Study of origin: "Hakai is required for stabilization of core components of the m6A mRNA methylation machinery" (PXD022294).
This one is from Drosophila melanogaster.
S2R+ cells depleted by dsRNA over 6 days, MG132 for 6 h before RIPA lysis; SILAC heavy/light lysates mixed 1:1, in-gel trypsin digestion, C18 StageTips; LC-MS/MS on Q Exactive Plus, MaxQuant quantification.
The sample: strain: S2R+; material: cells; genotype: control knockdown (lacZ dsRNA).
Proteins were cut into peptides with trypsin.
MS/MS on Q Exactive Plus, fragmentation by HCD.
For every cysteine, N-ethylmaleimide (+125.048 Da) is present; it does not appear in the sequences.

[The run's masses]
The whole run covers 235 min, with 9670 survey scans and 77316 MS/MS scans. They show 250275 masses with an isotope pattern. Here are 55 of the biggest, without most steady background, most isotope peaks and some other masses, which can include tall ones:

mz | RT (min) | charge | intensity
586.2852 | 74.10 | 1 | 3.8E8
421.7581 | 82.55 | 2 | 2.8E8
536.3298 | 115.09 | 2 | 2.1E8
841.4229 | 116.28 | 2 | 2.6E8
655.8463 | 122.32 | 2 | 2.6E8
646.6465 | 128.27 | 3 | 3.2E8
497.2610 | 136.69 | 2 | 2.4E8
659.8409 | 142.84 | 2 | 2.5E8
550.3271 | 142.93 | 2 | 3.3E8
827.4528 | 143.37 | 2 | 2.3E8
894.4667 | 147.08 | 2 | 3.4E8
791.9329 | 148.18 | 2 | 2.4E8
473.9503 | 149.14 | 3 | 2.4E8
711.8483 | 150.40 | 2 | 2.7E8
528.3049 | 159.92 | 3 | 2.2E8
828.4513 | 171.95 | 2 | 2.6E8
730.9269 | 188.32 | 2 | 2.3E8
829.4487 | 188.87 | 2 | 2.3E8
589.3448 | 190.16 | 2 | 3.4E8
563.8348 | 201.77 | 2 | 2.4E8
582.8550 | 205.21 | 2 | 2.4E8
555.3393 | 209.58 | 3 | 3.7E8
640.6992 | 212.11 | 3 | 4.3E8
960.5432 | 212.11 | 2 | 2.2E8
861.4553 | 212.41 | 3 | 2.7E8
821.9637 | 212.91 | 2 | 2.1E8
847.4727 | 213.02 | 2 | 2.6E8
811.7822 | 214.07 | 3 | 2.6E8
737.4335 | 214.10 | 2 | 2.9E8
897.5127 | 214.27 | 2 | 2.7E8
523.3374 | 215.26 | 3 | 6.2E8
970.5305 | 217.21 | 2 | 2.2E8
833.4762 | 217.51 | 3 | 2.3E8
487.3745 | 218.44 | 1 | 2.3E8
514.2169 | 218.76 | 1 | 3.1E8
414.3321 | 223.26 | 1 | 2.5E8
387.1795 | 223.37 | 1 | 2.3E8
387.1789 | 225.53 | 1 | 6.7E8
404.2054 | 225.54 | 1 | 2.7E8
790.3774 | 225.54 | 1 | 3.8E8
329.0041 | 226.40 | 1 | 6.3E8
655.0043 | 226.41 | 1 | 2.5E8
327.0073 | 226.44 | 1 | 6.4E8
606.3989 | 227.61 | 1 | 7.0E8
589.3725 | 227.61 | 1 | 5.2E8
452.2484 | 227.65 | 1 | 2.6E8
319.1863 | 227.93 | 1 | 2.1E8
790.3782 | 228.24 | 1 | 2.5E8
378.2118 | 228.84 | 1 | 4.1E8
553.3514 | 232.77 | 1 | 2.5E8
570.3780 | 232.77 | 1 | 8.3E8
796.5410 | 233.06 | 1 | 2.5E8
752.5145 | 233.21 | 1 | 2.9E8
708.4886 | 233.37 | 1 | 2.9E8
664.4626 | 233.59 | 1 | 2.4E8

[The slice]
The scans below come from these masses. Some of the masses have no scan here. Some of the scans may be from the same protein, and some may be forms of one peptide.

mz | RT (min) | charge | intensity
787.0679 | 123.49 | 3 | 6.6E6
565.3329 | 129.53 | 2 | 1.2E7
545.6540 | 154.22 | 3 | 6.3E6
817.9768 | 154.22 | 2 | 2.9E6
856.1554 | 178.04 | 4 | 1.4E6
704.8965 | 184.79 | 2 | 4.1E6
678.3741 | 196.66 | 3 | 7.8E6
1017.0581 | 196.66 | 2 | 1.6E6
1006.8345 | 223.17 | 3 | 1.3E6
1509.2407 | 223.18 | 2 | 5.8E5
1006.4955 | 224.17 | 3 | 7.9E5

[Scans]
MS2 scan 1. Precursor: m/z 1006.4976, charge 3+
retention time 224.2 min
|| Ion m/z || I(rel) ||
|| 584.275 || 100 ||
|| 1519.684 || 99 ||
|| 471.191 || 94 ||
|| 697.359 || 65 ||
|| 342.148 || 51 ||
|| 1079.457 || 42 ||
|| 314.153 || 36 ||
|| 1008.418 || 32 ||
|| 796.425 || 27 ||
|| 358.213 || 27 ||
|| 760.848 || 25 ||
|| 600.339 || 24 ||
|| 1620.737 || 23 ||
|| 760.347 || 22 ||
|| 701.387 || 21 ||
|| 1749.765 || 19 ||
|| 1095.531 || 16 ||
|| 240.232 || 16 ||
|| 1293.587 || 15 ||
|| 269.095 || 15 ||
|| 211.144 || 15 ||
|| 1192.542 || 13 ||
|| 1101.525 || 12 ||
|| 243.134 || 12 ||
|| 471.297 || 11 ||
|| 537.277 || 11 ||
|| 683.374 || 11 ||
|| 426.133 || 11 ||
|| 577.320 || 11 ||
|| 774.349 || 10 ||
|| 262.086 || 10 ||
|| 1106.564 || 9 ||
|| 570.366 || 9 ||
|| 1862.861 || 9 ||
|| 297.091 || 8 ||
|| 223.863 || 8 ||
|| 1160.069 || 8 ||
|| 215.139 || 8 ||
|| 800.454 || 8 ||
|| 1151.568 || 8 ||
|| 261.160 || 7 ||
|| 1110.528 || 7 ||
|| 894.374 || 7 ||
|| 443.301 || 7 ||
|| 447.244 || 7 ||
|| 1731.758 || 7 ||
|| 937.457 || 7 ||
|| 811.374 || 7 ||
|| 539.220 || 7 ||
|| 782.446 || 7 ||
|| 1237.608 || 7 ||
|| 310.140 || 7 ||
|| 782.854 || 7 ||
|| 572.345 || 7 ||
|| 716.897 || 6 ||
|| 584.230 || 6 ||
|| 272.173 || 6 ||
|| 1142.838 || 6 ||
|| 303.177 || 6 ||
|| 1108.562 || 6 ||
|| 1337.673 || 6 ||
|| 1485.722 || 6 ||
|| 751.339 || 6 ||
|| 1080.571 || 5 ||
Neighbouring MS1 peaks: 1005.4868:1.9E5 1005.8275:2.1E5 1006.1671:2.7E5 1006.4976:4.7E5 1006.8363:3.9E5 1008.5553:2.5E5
Putative peptide: CLELIVPLFLETPETLANCESFQR with an M+2 precursor
Estimated confidence: 99%
Lower-ranked matches: none
Protein: Ectopic P granules protein 5 homolog (Epg5, Q9VE34)
Fragment assignments: b4 at 584.275 | y12 at 1519.684 | b3 at 471.191 | b5 at 697.359 | b2 at 342.148 | y8 at 1079.457 | a2 at 314.153 | y7 at 1008.418 | b6 at 796.425 | internal PLF at 358.213 | y12++ M+1 at 760.848 | internal PLFLE at 600.339 | y13 at 1620.737 | y12++ at 760.347 | internal PLFLET at 701.387 | y14 at 1749.765 | y10 at 1293.587 | internal PL at 211.144 | y9 at 1192.542 | y18-H2O++ at 1101.525 | internal LE at 243.134 | internal PLFL at 471.297 | y4 at 537.277 | y15 at 1862.861 | y19++ at 1160.069 | internal TL at 215.139 | internal LF at 261.160 | y18++ at 1110.528 | y6 at 894.374 | y14-H2O at 1731.758 | y2 at 303.177 | y22++ at 1337.673 | y12-H2O++ at 751.339

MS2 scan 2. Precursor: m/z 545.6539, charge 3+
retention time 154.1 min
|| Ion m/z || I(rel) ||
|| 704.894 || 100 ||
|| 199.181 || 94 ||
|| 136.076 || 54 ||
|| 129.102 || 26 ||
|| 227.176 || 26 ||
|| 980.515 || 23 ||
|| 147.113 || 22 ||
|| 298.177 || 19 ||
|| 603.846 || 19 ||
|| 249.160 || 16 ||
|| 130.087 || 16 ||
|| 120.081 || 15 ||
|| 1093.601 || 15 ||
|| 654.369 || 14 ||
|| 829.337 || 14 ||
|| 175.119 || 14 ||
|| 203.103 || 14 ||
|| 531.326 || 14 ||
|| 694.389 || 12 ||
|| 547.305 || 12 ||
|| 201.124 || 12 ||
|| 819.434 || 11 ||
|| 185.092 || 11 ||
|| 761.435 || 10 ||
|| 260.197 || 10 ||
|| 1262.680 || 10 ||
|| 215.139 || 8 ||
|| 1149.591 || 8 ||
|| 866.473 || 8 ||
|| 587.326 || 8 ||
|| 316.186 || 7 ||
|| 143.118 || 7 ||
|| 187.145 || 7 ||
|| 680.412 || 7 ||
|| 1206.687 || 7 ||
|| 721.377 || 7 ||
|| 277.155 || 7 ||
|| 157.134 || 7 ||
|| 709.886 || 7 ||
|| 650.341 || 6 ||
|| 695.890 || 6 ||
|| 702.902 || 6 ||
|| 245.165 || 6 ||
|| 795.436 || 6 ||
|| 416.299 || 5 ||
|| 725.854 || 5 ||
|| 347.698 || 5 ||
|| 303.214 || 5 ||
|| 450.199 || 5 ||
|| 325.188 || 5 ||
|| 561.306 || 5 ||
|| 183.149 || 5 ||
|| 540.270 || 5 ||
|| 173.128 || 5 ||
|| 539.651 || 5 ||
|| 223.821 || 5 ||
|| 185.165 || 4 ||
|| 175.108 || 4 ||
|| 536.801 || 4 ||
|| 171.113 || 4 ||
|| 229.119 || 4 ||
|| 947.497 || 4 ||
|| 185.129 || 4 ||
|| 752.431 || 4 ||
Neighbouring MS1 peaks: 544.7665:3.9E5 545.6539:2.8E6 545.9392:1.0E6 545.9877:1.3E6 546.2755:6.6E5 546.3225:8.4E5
Putative peptide: LITTLLNADRTYLK
Estimated confidence: 99%
Lower-ranked matches: none
Protein: Ectopic P granules protein 5 homolog (Epg5, Q9VE34)
Fragment assignments: y12++ at 704.894 | a2 at 199.181 | imm. Y at 136.076 | y1-H2O at 129.102 | b2 at 227.176 | y8 at 980.515 | y1 at 147.113 | internal ITT-H2O at 298.177 | y10++ at 603.846 | internal YL-CO at 249.160 | y1-NH3 at 130.087 | y9 at 1093.601 | y11++ at 654.369 | internal TT at 203.103 | y9++ at 547.305 | internal TT-H2O at 185.092 | y13++ at 761.435 | y2 at 260.197 | internal IT at 215.139 | y7 at 866.473 | internal ITT at 316.186 | internal IT-CO at 187.145 | y5 at 680.412 | y10 at 1206.687 | internal YL at 277.155 | y12-H2O++ at 695.890 | y6 at 795.436 | precursor-H2O+++ at 539.651 | internal TT-CO at 175.108 | y13-H2O++ at 752.431

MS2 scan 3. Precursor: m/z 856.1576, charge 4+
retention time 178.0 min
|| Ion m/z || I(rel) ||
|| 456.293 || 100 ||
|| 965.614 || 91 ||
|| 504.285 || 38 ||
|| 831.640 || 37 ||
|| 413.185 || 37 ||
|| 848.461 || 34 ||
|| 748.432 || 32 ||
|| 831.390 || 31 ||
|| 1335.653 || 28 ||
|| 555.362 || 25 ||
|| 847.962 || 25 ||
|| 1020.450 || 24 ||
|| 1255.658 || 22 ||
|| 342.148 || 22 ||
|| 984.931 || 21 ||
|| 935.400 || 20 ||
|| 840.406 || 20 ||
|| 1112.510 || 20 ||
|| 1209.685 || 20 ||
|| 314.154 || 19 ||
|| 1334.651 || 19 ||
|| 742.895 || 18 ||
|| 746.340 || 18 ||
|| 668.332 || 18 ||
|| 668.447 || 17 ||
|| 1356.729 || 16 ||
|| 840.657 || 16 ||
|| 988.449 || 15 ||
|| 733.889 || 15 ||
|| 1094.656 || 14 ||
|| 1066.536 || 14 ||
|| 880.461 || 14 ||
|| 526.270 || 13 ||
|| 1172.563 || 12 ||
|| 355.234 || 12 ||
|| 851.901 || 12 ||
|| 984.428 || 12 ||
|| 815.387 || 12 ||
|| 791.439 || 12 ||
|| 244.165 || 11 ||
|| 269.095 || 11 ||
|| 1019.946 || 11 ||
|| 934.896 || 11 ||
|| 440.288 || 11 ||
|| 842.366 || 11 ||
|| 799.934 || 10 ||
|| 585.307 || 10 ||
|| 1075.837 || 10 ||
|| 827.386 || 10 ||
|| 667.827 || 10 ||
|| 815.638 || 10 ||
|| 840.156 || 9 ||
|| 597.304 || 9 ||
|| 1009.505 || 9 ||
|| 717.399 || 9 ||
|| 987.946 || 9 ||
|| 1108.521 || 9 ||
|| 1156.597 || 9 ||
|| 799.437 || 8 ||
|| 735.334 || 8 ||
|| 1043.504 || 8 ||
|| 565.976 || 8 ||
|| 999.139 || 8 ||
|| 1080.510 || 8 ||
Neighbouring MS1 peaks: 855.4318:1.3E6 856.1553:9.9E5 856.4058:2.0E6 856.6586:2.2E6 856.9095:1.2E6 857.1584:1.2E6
Putative peptide: VPTENESLNFSHNFGVSDKFYEYNVPLM(+15.99)K
Estimated confidence: 90%
Lower-ranked matches: none
Protein: Ectopic P granules protein 5 homolog (Epg5, Q9VE34)
Fragment assignments: y4 at 504.285 | y28++++ M+1 at 831.640 | y28++++ at 831.390 | precursor-CH4SO++++ M+1 at 840.406 | precursor-CH4SO++++ M+2 at 840.657 | b18++ M+1 at 988.449 | y7 at 880.461 | y9 at 1172.563 | precursor-NH3++++ at 851.901 | y4-CH4SO at 440.288 | y27+++ at 1075.837 | precursor-CH4SO++++ at 840.156 | y8 at 1009.505 | y6 at 717.399 | b18++ at 987.946 | b13++ at 735.334 | b27+++ at 1043.504 | y25+++ at 999.139

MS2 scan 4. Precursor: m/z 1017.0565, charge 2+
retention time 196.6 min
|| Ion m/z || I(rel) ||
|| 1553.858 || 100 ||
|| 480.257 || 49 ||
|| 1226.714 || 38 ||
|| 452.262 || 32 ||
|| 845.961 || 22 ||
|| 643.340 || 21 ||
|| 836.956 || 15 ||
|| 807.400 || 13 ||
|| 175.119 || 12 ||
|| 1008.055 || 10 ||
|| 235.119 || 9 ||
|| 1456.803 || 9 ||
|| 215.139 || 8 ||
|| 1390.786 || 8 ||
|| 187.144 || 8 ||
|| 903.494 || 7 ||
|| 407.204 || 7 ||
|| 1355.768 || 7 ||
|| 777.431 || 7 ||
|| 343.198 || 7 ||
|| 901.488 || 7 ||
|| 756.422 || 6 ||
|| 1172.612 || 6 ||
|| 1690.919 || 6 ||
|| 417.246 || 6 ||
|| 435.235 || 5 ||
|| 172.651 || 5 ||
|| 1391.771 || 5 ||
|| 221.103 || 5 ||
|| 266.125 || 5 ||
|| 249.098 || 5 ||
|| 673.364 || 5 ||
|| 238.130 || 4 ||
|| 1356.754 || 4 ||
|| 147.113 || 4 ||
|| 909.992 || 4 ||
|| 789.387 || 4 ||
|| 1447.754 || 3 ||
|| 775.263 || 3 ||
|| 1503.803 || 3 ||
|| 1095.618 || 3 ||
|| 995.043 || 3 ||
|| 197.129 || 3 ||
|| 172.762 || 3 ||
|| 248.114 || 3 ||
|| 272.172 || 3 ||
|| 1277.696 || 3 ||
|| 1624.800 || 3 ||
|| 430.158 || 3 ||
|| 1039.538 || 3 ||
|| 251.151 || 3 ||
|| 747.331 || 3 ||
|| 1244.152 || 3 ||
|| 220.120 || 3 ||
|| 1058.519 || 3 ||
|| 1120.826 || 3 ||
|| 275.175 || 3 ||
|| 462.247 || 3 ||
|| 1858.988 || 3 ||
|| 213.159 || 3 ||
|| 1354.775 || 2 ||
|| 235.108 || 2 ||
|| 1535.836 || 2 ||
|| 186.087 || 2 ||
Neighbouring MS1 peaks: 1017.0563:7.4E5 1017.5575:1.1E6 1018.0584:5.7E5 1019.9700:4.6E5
Putative peptide: TLQHPTEPLLFIPELER
Estimated confidence: 99%
Lower-ranked matches: none
Protein: Ectopic P granules protein 5 homolog (Epg5, Q9VE34)
Fragment assignments: y13 at 1553.858 | b4 at 480.257 | y10 at 1226.714 | a4 at 452.262 | y14++ at 845.961 | y5 at 643.340 | y14-H2O++ at 836.956 | b7 at 807.400 | y1 at 175.119 | precursor-H2O++ at 1008.055 | internal HP at 235.119 | y12 at 1456.803 | b2 at 215.139 | a2 at 187.144 | y7 at 903.494 | y11 at 1355.768 | y13++ at 777.431 | b3 at 343.198 | y6 at 756.422 | y14 at 1690.919 | y3 at 417.246 | internal QH at 266.125 | internal QH-CO at 238.130 | y15++ at 909.992 | b7-H2O at 789.387 | b2-H2O at 197.129 | b11 at 1277.696 | b4-H2O at 462.247 | b16 at 1858.988 | y13-H2O at 1535.836

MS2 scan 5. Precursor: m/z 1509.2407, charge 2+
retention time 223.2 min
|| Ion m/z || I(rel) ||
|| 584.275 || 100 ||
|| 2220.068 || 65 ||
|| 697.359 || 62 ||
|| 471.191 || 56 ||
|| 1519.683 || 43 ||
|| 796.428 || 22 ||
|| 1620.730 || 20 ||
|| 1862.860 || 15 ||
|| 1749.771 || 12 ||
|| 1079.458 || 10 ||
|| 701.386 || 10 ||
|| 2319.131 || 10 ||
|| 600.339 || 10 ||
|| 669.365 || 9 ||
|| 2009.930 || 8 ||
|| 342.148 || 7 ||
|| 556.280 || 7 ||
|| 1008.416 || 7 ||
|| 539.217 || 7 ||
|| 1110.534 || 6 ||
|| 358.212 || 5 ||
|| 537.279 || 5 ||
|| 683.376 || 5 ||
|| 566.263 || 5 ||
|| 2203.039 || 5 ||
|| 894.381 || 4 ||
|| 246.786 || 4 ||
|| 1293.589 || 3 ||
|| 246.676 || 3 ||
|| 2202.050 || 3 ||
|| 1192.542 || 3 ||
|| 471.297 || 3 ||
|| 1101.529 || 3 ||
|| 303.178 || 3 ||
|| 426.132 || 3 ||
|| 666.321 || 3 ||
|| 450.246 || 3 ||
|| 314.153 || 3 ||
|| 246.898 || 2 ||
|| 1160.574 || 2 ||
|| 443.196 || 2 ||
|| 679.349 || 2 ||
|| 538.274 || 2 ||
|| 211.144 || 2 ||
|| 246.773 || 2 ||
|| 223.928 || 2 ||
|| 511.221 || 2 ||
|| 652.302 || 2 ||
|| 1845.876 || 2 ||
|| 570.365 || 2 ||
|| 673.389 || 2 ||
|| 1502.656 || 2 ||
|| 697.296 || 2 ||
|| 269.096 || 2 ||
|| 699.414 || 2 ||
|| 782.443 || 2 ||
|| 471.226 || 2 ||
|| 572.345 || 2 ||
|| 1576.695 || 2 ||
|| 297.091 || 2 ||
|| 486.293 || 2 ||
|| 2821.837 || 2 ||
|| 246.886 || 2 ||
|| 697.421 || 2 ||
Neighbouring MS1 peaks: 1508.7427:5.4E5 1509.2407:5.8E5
Putative peptide: CLELIVPLFLETPETLANCESFQR with an M+2 precursor
Estimated confidence: 90%
Lower-ranked matches: none
Protein: Ectopic P granules protein 5 homolog (Epg5, Q9VE34)
Fragment assignments: b4 at 584.275 | y18 at 2220.068 | b5 at 697.359 | b3 at 471.191 | y12 at 1519.683 | b6 at 796.428 | y13 at 1620.730 | y15 at 1862.860 | y14 at 1749.771 | y8 at 1079.458 | internal PLFLET at 701.386 | y19 at 2319.131 | internal PLFLE at 600.339 | a5 at 669.365 | y16 at 2009.930 | b2 at 342.148 | a4 at 556.280 | y7 at 1008.416 | y18++ at 1110.534 | internal PLF at 358.212 | y4 at 537.279 | b4-H2O at 566.263 | y18-NH3 at 2203.039 | y6 at 894.381 | y10 at 1293.589 | y18-H2O at 2202.050 | y9 at 1192.542 | internal PLFL at 471.297 | y18-H2O++ at 1101.529 | y2 at 303.178 | y5 at 666.321 | y3 at 450.246 | a2 at 314.153 | a3 at 443.196 | b5-H2O at 679.349 | internal PL at 211.144 | y12-NH3 at 1502.656

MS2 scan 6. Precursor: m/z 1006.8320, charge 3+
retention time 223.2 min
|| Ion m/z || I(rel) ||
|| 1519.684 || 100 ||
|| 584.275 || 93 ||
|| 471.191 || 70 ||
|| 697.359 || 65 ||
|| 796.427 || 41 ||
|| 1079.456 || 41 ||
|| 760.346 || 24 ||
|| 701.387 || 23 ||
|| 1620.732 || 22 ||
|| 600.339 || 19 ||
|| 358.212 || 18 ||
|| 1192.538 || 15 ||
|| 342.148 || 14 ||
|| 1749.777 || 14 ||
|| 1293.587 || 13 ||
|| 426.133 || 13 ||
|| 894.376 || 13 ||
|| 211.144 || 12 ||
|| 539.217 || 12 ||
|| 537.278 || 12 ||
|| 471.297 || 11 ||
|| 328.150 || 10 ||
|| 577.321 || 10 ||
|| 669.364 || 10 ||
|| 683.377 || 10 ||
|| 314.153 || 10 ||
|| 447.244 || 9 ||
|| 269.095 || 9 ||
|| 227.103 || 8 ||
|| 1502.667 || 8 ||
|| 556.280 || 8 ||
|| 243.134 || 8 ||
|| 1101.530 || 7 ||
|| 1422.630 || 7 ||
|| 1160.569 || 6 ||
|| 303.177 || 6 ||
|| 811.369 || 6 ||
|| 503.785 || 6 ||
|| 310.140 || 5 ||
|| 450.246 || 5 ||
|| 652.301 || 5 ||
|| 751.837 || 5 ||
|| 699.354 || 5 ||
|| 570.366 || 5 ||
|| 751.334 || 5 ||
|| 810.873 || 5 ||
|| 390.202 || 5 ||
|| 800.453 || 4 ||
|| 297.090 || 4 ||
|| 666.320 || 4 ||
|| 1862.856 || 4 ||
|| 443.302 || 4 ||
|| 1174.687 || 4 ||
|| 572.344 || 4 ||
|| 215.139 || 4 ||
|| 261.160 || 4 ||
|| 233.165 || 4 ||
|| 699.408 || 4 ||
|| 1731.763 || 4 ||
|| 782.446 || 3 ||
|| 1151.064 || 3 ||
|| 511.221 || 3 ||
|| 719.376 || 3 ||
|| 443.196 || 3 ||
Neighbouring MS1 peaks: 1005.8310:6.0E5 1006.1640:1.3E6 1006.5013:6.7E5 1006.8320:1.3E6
Putative peptide: CLELIVPLFLETPETLANCESFQR with an M+3 precursor
Estimated confidence: 99%
Lower-ranked matches: none
Protein: Ectopic P granules protein 5 homolog (Epg5, Q9VE34)
Fragment assignments: y12 at 1519.684 | b4 at 584.275 | b3 at 471.191 | b5 at 697.359 | b6 at 796.427 | y8 at 1079.456 | y12++ at 760.346 | internal PLFLET at 701.387 | y13 at 1620.732 | internal PLFLE at 600.339 | internal PLF at 358.212 | y9 at 1192.538 | b2 at 342.148 | y14 at 1749.777 | y10 at 1293.587 | y6 at 894.376 | internal PL at 211.144 | y4 at 537.278 | internal PLFL at 471.297 | internal ETP at 328.150 | a5 at 669.364 | a2 at 314.153 | internal PE at 227.103 | y12-NH3 at 1502.667 | a4 at 556.280 | internal LE at 243.134 | y18-H2O++ at 1101.530 | y11 at 1422.630 | y2 at 303.177 | y13++ M+1 at 811.369 | internal ETP-H2O at 310.140 | y3 at 450.246 | y12-NH3++ at 751.837 | y12-H2O++ at 751.334 | y13++ at 810.873 | internal FLE at 390.202 | y5 at 666.320 | y15 at 1862.856 | internal TL at 215.139 | internal LF at 261.160 | internal LF-CO at 233.165 | y14-H2O at 1731.763 | y19-H2O++ at 1151.064 | a3 at 443.196

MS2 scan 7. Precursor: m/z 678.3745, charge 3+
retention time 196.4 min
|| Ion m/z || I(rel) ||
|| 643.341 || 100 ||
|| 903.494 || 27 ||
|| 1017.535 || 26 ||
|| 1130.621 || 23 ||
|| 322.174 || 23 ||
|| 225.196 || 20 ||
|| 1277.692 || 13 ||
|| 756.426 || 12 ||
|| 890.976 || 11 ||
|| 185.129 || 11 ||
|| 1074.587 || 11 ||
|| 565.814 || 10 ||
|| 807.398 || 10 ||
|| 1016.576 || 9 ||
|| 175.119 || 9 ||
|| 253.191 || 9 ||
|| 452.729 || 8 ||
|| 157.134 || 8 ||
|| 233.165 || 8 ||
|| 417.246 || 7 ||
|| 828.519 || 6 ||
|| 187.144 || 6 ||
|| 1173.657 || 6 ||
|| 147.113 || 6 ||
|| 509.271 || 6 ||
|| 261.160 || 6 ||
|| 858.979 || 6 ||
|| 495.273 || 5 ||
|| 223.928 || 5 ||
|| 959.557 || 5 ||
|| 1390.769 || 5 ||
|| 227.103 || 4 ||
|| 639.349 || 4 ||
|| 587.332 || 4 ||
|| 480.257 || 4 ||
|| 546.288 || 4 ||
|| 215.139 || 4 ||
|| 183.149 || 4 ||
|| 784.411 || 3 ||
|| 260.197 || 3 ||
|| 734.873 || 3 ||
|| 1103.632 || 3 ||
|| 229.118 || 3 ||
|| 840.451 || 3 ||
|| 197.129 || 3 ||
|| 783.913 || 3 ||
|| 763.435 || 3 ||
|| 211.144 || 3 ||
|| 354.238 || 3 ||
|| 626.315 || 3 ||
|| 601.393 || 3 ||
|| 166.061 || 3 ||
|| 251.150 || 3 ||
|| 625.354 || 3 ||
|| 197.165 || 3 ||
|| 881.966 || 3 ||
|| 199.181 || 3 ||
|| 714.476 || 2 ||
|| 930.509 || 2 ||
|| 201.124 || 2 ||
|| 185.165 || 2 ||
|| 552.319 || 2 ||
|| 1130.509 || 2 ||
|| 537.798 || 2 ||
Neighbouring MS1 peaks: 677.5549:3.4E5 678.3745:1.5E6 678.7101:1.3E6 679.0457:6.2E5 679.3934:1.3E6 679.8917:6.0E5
The same neutral mass as scan 4, in a different charge state and at about the same time. Shared peaks include that scan's b4, b7, b11, y1, y3, y5, y6 and y7.
Putative peptide: TLQHPTEPLLFIPELER
Estimated confidence: 99%
Lower-ranked matches: none
Protein: Ectopic P granules protein 5 homolog (Epg5, Q9VE34)
Fragment assignments: y5 at 643.341 | y7 at 903.494 | b9 at 1017.535 | b10 at 1130.621 | y5++ at 322.174 | b11 at 1277.692 | y6 at 756.426 | b10++ at 565.814 | b7 at 807.398 | y8 at 1016.576 | y1 at 175.119 | b8++ at 452.729 | internal LF-CO at 233.165 | y3 at 417.246 | a2 at 187.144 | b9++ at 509.271 | internal LF at 261.160 | b12 at 1390.769 | internal EP at 227.103 | b11++ at 639.349 | b4 at 480.257 | y4 at 546.288 | b2 at 215.139 | internal PL-CO at 183.149 | b2-H2O at 197.129 | internal PL at 211.144 | y5-NH3 at 626.315

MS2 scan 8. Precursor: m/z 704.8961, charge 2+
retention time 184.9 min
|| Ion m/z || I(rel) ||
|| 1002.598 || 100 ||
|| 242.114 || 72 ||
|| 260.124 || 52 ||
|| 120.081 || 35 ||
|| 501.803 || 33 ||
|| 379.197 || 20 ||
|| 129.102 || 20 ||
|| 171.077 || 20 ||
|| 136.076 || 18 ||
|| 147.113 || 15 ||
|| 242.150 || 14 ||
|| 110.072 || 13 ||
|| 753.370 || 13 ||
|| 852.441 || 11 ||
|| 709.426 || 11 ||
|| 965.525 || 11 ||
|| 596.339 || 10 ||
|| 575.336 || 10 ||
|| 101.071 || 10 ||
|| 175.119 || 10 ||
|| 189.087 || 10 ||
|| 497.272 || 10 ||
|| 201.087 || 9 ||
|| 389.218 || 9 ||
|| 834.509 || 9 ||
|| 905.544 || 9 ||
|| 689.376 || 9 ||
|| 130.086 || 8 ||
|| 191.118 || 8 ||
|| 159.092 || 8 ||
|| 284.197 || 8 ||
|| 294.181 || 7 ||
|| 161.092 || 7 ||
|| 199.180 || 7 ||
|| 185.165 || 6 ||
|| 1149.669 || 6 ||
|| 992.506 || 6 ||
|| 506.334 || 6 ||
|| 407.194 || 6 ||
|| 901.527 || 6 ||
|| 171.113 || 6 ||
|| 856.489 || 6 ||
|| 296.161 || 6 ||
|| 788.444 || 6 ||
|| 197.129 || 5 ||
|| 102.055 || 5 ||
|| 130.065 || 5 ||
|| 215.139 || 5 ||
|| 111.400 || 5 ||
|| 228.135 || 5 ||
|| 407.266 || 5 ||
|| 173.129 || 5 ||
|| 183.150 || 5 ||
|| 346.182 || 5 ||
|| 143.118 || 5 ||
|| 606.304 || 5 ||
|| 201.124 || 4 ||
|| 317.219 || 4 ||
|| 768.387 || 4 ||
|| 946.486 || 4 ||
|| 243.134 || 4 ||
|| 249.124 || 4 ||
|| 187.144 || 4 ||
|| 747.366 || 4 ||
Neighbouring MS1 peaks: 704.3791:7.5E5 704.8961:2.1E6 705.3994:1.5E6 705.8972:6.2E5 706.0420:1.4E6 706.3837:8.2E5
Putative peptide: TSAFPASQLVIFK
Estimated confidence: 99%
Lower-ranked matches: none
Protein: Ectopic P granules protein 5 homolog (Epg5, Q9VE34)
Fragment assignments: y9 at 1002.598 | b3-H2O at 242.114 | b3 at 260.124 | imm. F at 120.081 | y9++ at 501.803 | a4 at 379.197 | y1-H2O at 129.102 | b2-H2O at 171.077 | y1 at 147.113 | internal QL at 242.150 | internal PASQLV at 596.339 | y10++ at 575.336 | imm. Q at 101.071 | b2 at 189.087 | internal PASQL at 497.272 | y7 at 834.509 | y8 at 905.544 | y1-NH3 at 130.086 | y2 at 294.181 | a2 at 161.092 | y10 at 1149.669 | y4 at 506.334 | b4 at 407.194 | y3 at 407.266

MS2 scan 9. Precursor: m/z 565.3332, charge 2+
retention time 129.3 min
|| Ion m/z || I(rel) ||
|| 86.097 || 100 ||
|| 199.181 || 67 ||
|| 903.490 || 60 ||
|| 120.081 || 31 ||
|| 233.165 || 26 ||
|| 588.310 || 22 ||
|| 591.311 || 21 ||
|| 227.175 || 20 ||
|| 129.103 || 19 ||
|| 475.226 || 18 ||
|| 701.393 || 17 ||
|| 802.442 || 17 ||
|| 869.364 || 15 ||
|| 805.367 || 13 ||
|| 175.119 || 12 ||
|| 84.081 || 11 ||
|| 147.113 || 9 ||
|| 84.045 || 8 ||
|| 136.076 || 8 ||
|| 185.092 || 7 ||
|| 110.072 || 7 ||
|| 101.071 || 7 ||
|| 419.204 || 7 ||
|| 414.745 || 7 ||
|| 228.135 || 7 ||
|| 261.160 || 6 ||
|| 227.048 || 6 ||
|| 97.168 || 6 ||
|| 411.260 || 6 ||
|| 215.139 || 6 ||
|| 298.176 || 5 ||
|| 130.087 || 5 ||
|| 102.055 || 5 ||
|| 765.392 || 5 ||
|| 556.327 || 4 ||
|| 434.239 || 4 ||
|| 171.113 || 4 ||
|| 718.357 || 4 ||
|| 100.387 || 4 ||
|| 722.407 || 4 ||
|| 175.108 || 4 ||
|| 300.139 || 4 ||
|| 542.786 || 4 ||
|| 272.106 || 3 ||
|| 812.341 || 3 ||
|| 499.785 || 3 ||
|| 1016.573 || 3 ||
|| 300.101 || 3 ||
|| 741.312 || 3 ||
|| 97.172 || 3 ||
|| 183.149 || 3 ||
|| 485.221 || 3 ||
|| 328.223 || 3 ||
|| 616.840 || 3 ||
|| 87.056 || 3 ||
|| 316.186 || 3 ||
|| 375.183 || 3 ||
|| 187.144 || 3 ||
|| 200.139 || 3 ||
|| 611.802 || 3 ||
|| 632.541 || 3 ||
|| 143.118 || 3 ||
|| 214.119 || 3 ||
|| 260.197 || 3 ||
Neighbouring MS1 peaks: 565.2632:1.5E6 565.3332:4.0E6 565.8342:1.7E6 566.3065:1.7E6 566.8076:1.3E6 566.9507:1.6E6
Against scan 2, this peptide measures about 505.29 Da lighter. Shared peaks include that scan's b2. Shifted by that mass: scan 2's y5 to 175.119 (y1 here), y8 to 475.226 (y4 here), y9 to 588.310 (y5 here), y10 to 701.393 (y6 here).
Putative peptide: LITTLLNADR
Estimated confidence: 99%
Lower-ranked matches: none
Protein: Ectopic P granules protein 5 homolog (Epg5, Q9VE34)
Fragment assignments: imm. L/I at 86.097 | a2 at 199.181 | y8 at 903.490 | y5 at 588.310 | b2 at 227.175 | y4 at 475.226 | y6 at 701.393 | y7 at 802.442 | y1 at 175.119 | internal LN at 228.135 | b4-H2O at 411.260 | internal IT at 215.139 | internal ITT-H2O at 298.176 | precursor-H2O++ at 556.327 | y9-H2O++ at 499.785 | y9 at 1016.573 | b3 at 328.223 | imm. N at 87.056 | internal ITT at 316.186 | internal IT-CO at 187.144 | internal LN-CO at 200.139

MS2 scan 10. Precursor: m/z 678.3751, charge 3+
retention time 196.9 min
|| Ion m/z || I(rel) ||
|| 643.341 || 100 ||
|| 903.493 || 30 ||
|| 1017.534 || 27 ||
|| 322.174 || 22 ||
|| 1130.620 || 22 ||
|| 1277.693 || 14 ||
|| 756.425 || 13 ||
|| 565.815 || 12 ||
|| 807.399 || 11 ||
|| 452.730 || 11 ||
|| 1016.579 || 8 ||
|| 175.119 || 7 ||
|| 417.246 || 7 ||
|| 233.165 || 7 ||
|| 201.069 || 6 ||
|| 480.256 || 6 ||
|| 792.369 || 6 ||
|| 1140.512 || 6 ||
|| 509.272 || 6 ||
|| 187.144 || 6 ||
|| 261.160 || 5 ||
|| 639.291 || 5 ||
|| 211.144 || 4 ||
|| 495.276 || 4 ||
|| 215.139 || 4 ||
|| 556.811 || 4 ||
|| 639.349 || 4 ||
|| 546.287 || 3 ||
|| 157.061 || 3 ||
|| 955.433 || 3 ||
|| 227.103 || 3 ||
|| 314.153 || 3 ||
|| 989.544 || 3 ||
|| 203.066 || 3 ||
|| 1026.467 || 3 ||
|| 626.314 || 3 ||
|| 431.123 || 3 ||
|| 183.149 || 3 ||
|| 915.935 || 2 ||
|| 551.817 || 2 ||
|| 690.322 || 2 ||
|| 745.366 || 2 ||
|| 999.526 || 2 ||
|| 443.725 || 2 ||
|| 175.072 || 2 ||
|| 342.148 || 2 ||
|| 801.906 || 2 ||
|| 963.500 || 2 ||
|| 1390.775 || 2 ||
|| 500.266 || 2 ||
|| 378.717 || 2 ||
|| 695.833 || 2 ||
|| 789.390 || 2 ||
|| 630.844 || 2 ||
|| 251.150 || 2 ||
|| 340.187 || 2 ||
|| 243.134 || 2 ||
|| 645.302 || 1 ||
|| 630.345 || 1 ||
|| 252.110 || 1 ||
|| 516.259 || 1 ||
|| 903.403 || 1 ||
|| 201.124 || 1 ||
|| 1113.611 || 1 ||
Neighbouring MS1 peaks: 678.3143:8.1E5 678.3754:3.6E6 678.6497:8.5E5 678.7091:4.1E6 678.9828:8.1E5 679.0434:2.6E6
Same precursor as scan 7 and at about the same time. The peaks in common include that scan's y1, y3, y4, y5, y5++, y6, y7 and y8.
Putative peptide: TLQHPTEPLLFIPELER
Estimated confidence: 99%
Lower-ranked matches: none
Protein: Ectopic P granules protein 5 homolog (Epg5, Q9VE34)
Fragment assignments: y5 at 643.341 | y7 at 903.493 | b9 at 1017.534 | y5++ at 322.174 | b10 at 1130.620 | b11 at 1277.693 | y6 at 756.425 | b10++ at 565.815 | b7 at 807.399 | b8++ at 452.730 | y8 at 1016.579 | y1 at 175.119 | y3 at 417.246 | internal LF-CO at 233.165 | b4 at 480.256 | b9++ at 509.272 | a2 at 187.144 | internal LF at 261.160 | internal PL at 211.144 | b2 at 215.139 | b10-H2O++ at 556.811 | b11++ at 639.349 | y4 at 546.287 | internal EP at 227.103 | a9 at 989.544 | y5-NH3 at 626.314 | internal PL-CO at 183.149 | b9-H2O at 999.526 | b8-H2O++ at 443.725 | b12 at 1390.775 | b9-H2O++ at 500.266 | y6++ at 378.717 | b7-H2O at 789.390 | b11-H2O++ M+1 at 630.844 | internal EPL at 340.187 | internal EL at 243.134 | b11-H2O++ at 630.345

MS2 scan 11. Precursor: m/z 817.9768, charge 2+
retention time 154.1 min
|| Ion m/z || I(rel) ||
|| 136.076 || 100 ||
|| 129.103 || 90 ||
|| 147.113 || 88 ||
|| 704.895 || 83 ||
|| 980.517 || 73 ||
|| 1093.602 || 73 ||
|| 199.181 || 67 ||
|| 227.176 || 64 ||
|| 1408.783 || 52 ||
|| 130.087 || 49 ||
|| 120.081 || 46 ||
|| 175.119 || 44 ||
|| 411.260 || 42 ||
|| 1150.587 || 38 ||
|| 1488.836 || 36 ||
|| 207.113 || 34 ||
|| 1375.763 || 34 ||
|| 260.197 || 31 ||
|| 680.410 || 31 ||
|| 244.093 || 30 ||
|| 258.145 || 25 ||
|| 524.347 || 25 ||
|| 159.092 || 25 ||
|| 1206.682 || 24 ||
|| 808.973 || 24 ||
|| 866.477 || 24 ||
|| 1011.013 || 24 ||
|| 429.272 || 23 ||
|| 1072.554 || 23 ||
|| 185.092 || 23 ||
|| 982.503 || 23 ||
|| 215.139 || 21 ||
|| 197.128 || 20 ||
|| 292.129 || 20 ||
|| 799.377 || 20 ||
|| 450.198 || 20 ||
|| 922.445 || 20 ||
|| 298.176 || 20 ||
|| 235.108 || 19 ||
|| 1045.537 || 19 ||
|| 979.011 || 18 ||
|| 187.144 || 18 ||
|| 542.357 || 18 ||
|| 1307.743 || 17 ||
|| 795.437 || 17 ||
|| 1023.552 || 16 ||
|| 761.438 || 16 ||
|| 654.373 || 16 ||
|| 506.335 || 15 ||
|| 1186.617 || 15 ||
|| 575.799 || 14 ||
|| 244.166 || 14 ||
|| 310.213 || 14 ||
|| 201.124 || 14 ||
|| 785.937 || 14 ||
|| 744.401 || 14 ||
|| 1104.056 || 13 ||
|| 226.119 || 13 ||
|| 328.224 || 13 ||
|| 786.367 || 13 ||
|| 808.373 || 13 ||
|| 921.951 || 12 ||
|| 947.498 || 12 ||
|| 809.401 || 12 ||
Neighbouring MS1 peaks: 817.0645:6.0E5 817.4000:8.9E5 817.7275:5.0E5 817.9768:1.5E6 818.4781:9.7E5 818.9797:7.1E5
Same neutral mass as scan 2, in a different charge state and at about the same time. Recurring here: that scan's y6, y7, y8, y9, y10, y11++, y12++ and y13++.
Putative peptide: LITTLLNADRTYLK
Estimated confidence: 99%
Lower-ranked matches: none
Protein: Ectopic P granules protein 5 homolog (Epg5, Q9VE34)
Fragment assignments: imm. Y at 136.076 | y1-H2O at 129.103 | y1 at 147.113 | y12++ at 704.895 | y8 at 980.517 | y9 at 1093.602 | a2 at 199.181 | b2 at 227.176 | y12 at 1408.783 | y1-NH3 at 130.087 | b4-H2O at 411.260 | b13 at 1488.836 | b12 at 1375.763 | y2 at 260.197 | y5 at 680.410 | b5-H2O at 524.347 | y10 at 1206.682 | precursor-H2O++ at 808.973 | y7 at 866.477 | b4 at 429.272 | internal IT at 215.139 | internal IT-H2O at 197.128 | internal IT-CO at 187.144 | b5 at 542.357 | y11 at 1307.743 | y6 at 795.437 | y13++ at 761.438 | y11++ at 654.373 | b3-H2O at 310.213 | b3 at 328.224

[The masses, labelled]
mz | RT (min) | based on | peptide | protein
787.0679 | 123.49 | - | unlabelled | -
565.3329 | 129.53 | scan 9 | LITTLLNADR | Epg5
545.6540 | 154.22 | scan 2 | LITTLLNADRTYLK | Epg5
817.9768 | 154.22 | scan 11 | LITTLLNADRTYLK | Epg5
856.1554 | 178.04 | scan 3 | VPTENESLNFSHNFGVSDKFYEYNVPLM(+15.99)K | Epg5
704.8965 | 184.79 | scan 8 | TSAFPASQLVIFK | Epg5
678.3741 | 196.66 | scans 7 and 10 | TLQHPTEPLLFIPELER | Epg5
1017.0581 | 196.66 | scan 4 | TLQHPTEPLLFIPELER | Epg5
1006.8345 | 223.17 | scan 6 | CLELIVPLFLETPETLANCESFQR with an M+3 precursor | Epg5
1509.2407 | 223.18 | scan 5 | CLELIVPLFLETPETLANCESFQR with an M+2 precursor | Epg5
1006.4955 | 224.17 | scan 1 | CLELIVPLFLETPETLANCESFQR with an M+2 precursor | Epg5

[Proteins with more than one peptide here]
- Scans 1, 2, 3, 4, 5, 6, 7, 8, 9, 10 and 11: 6 peptides of Ectopic P granules protein 5 homolog (Epg5, Q9VE34). These scans cover residues 891-907, 962-999, 1167-1179 and 1209-1237 of its 2455 residues.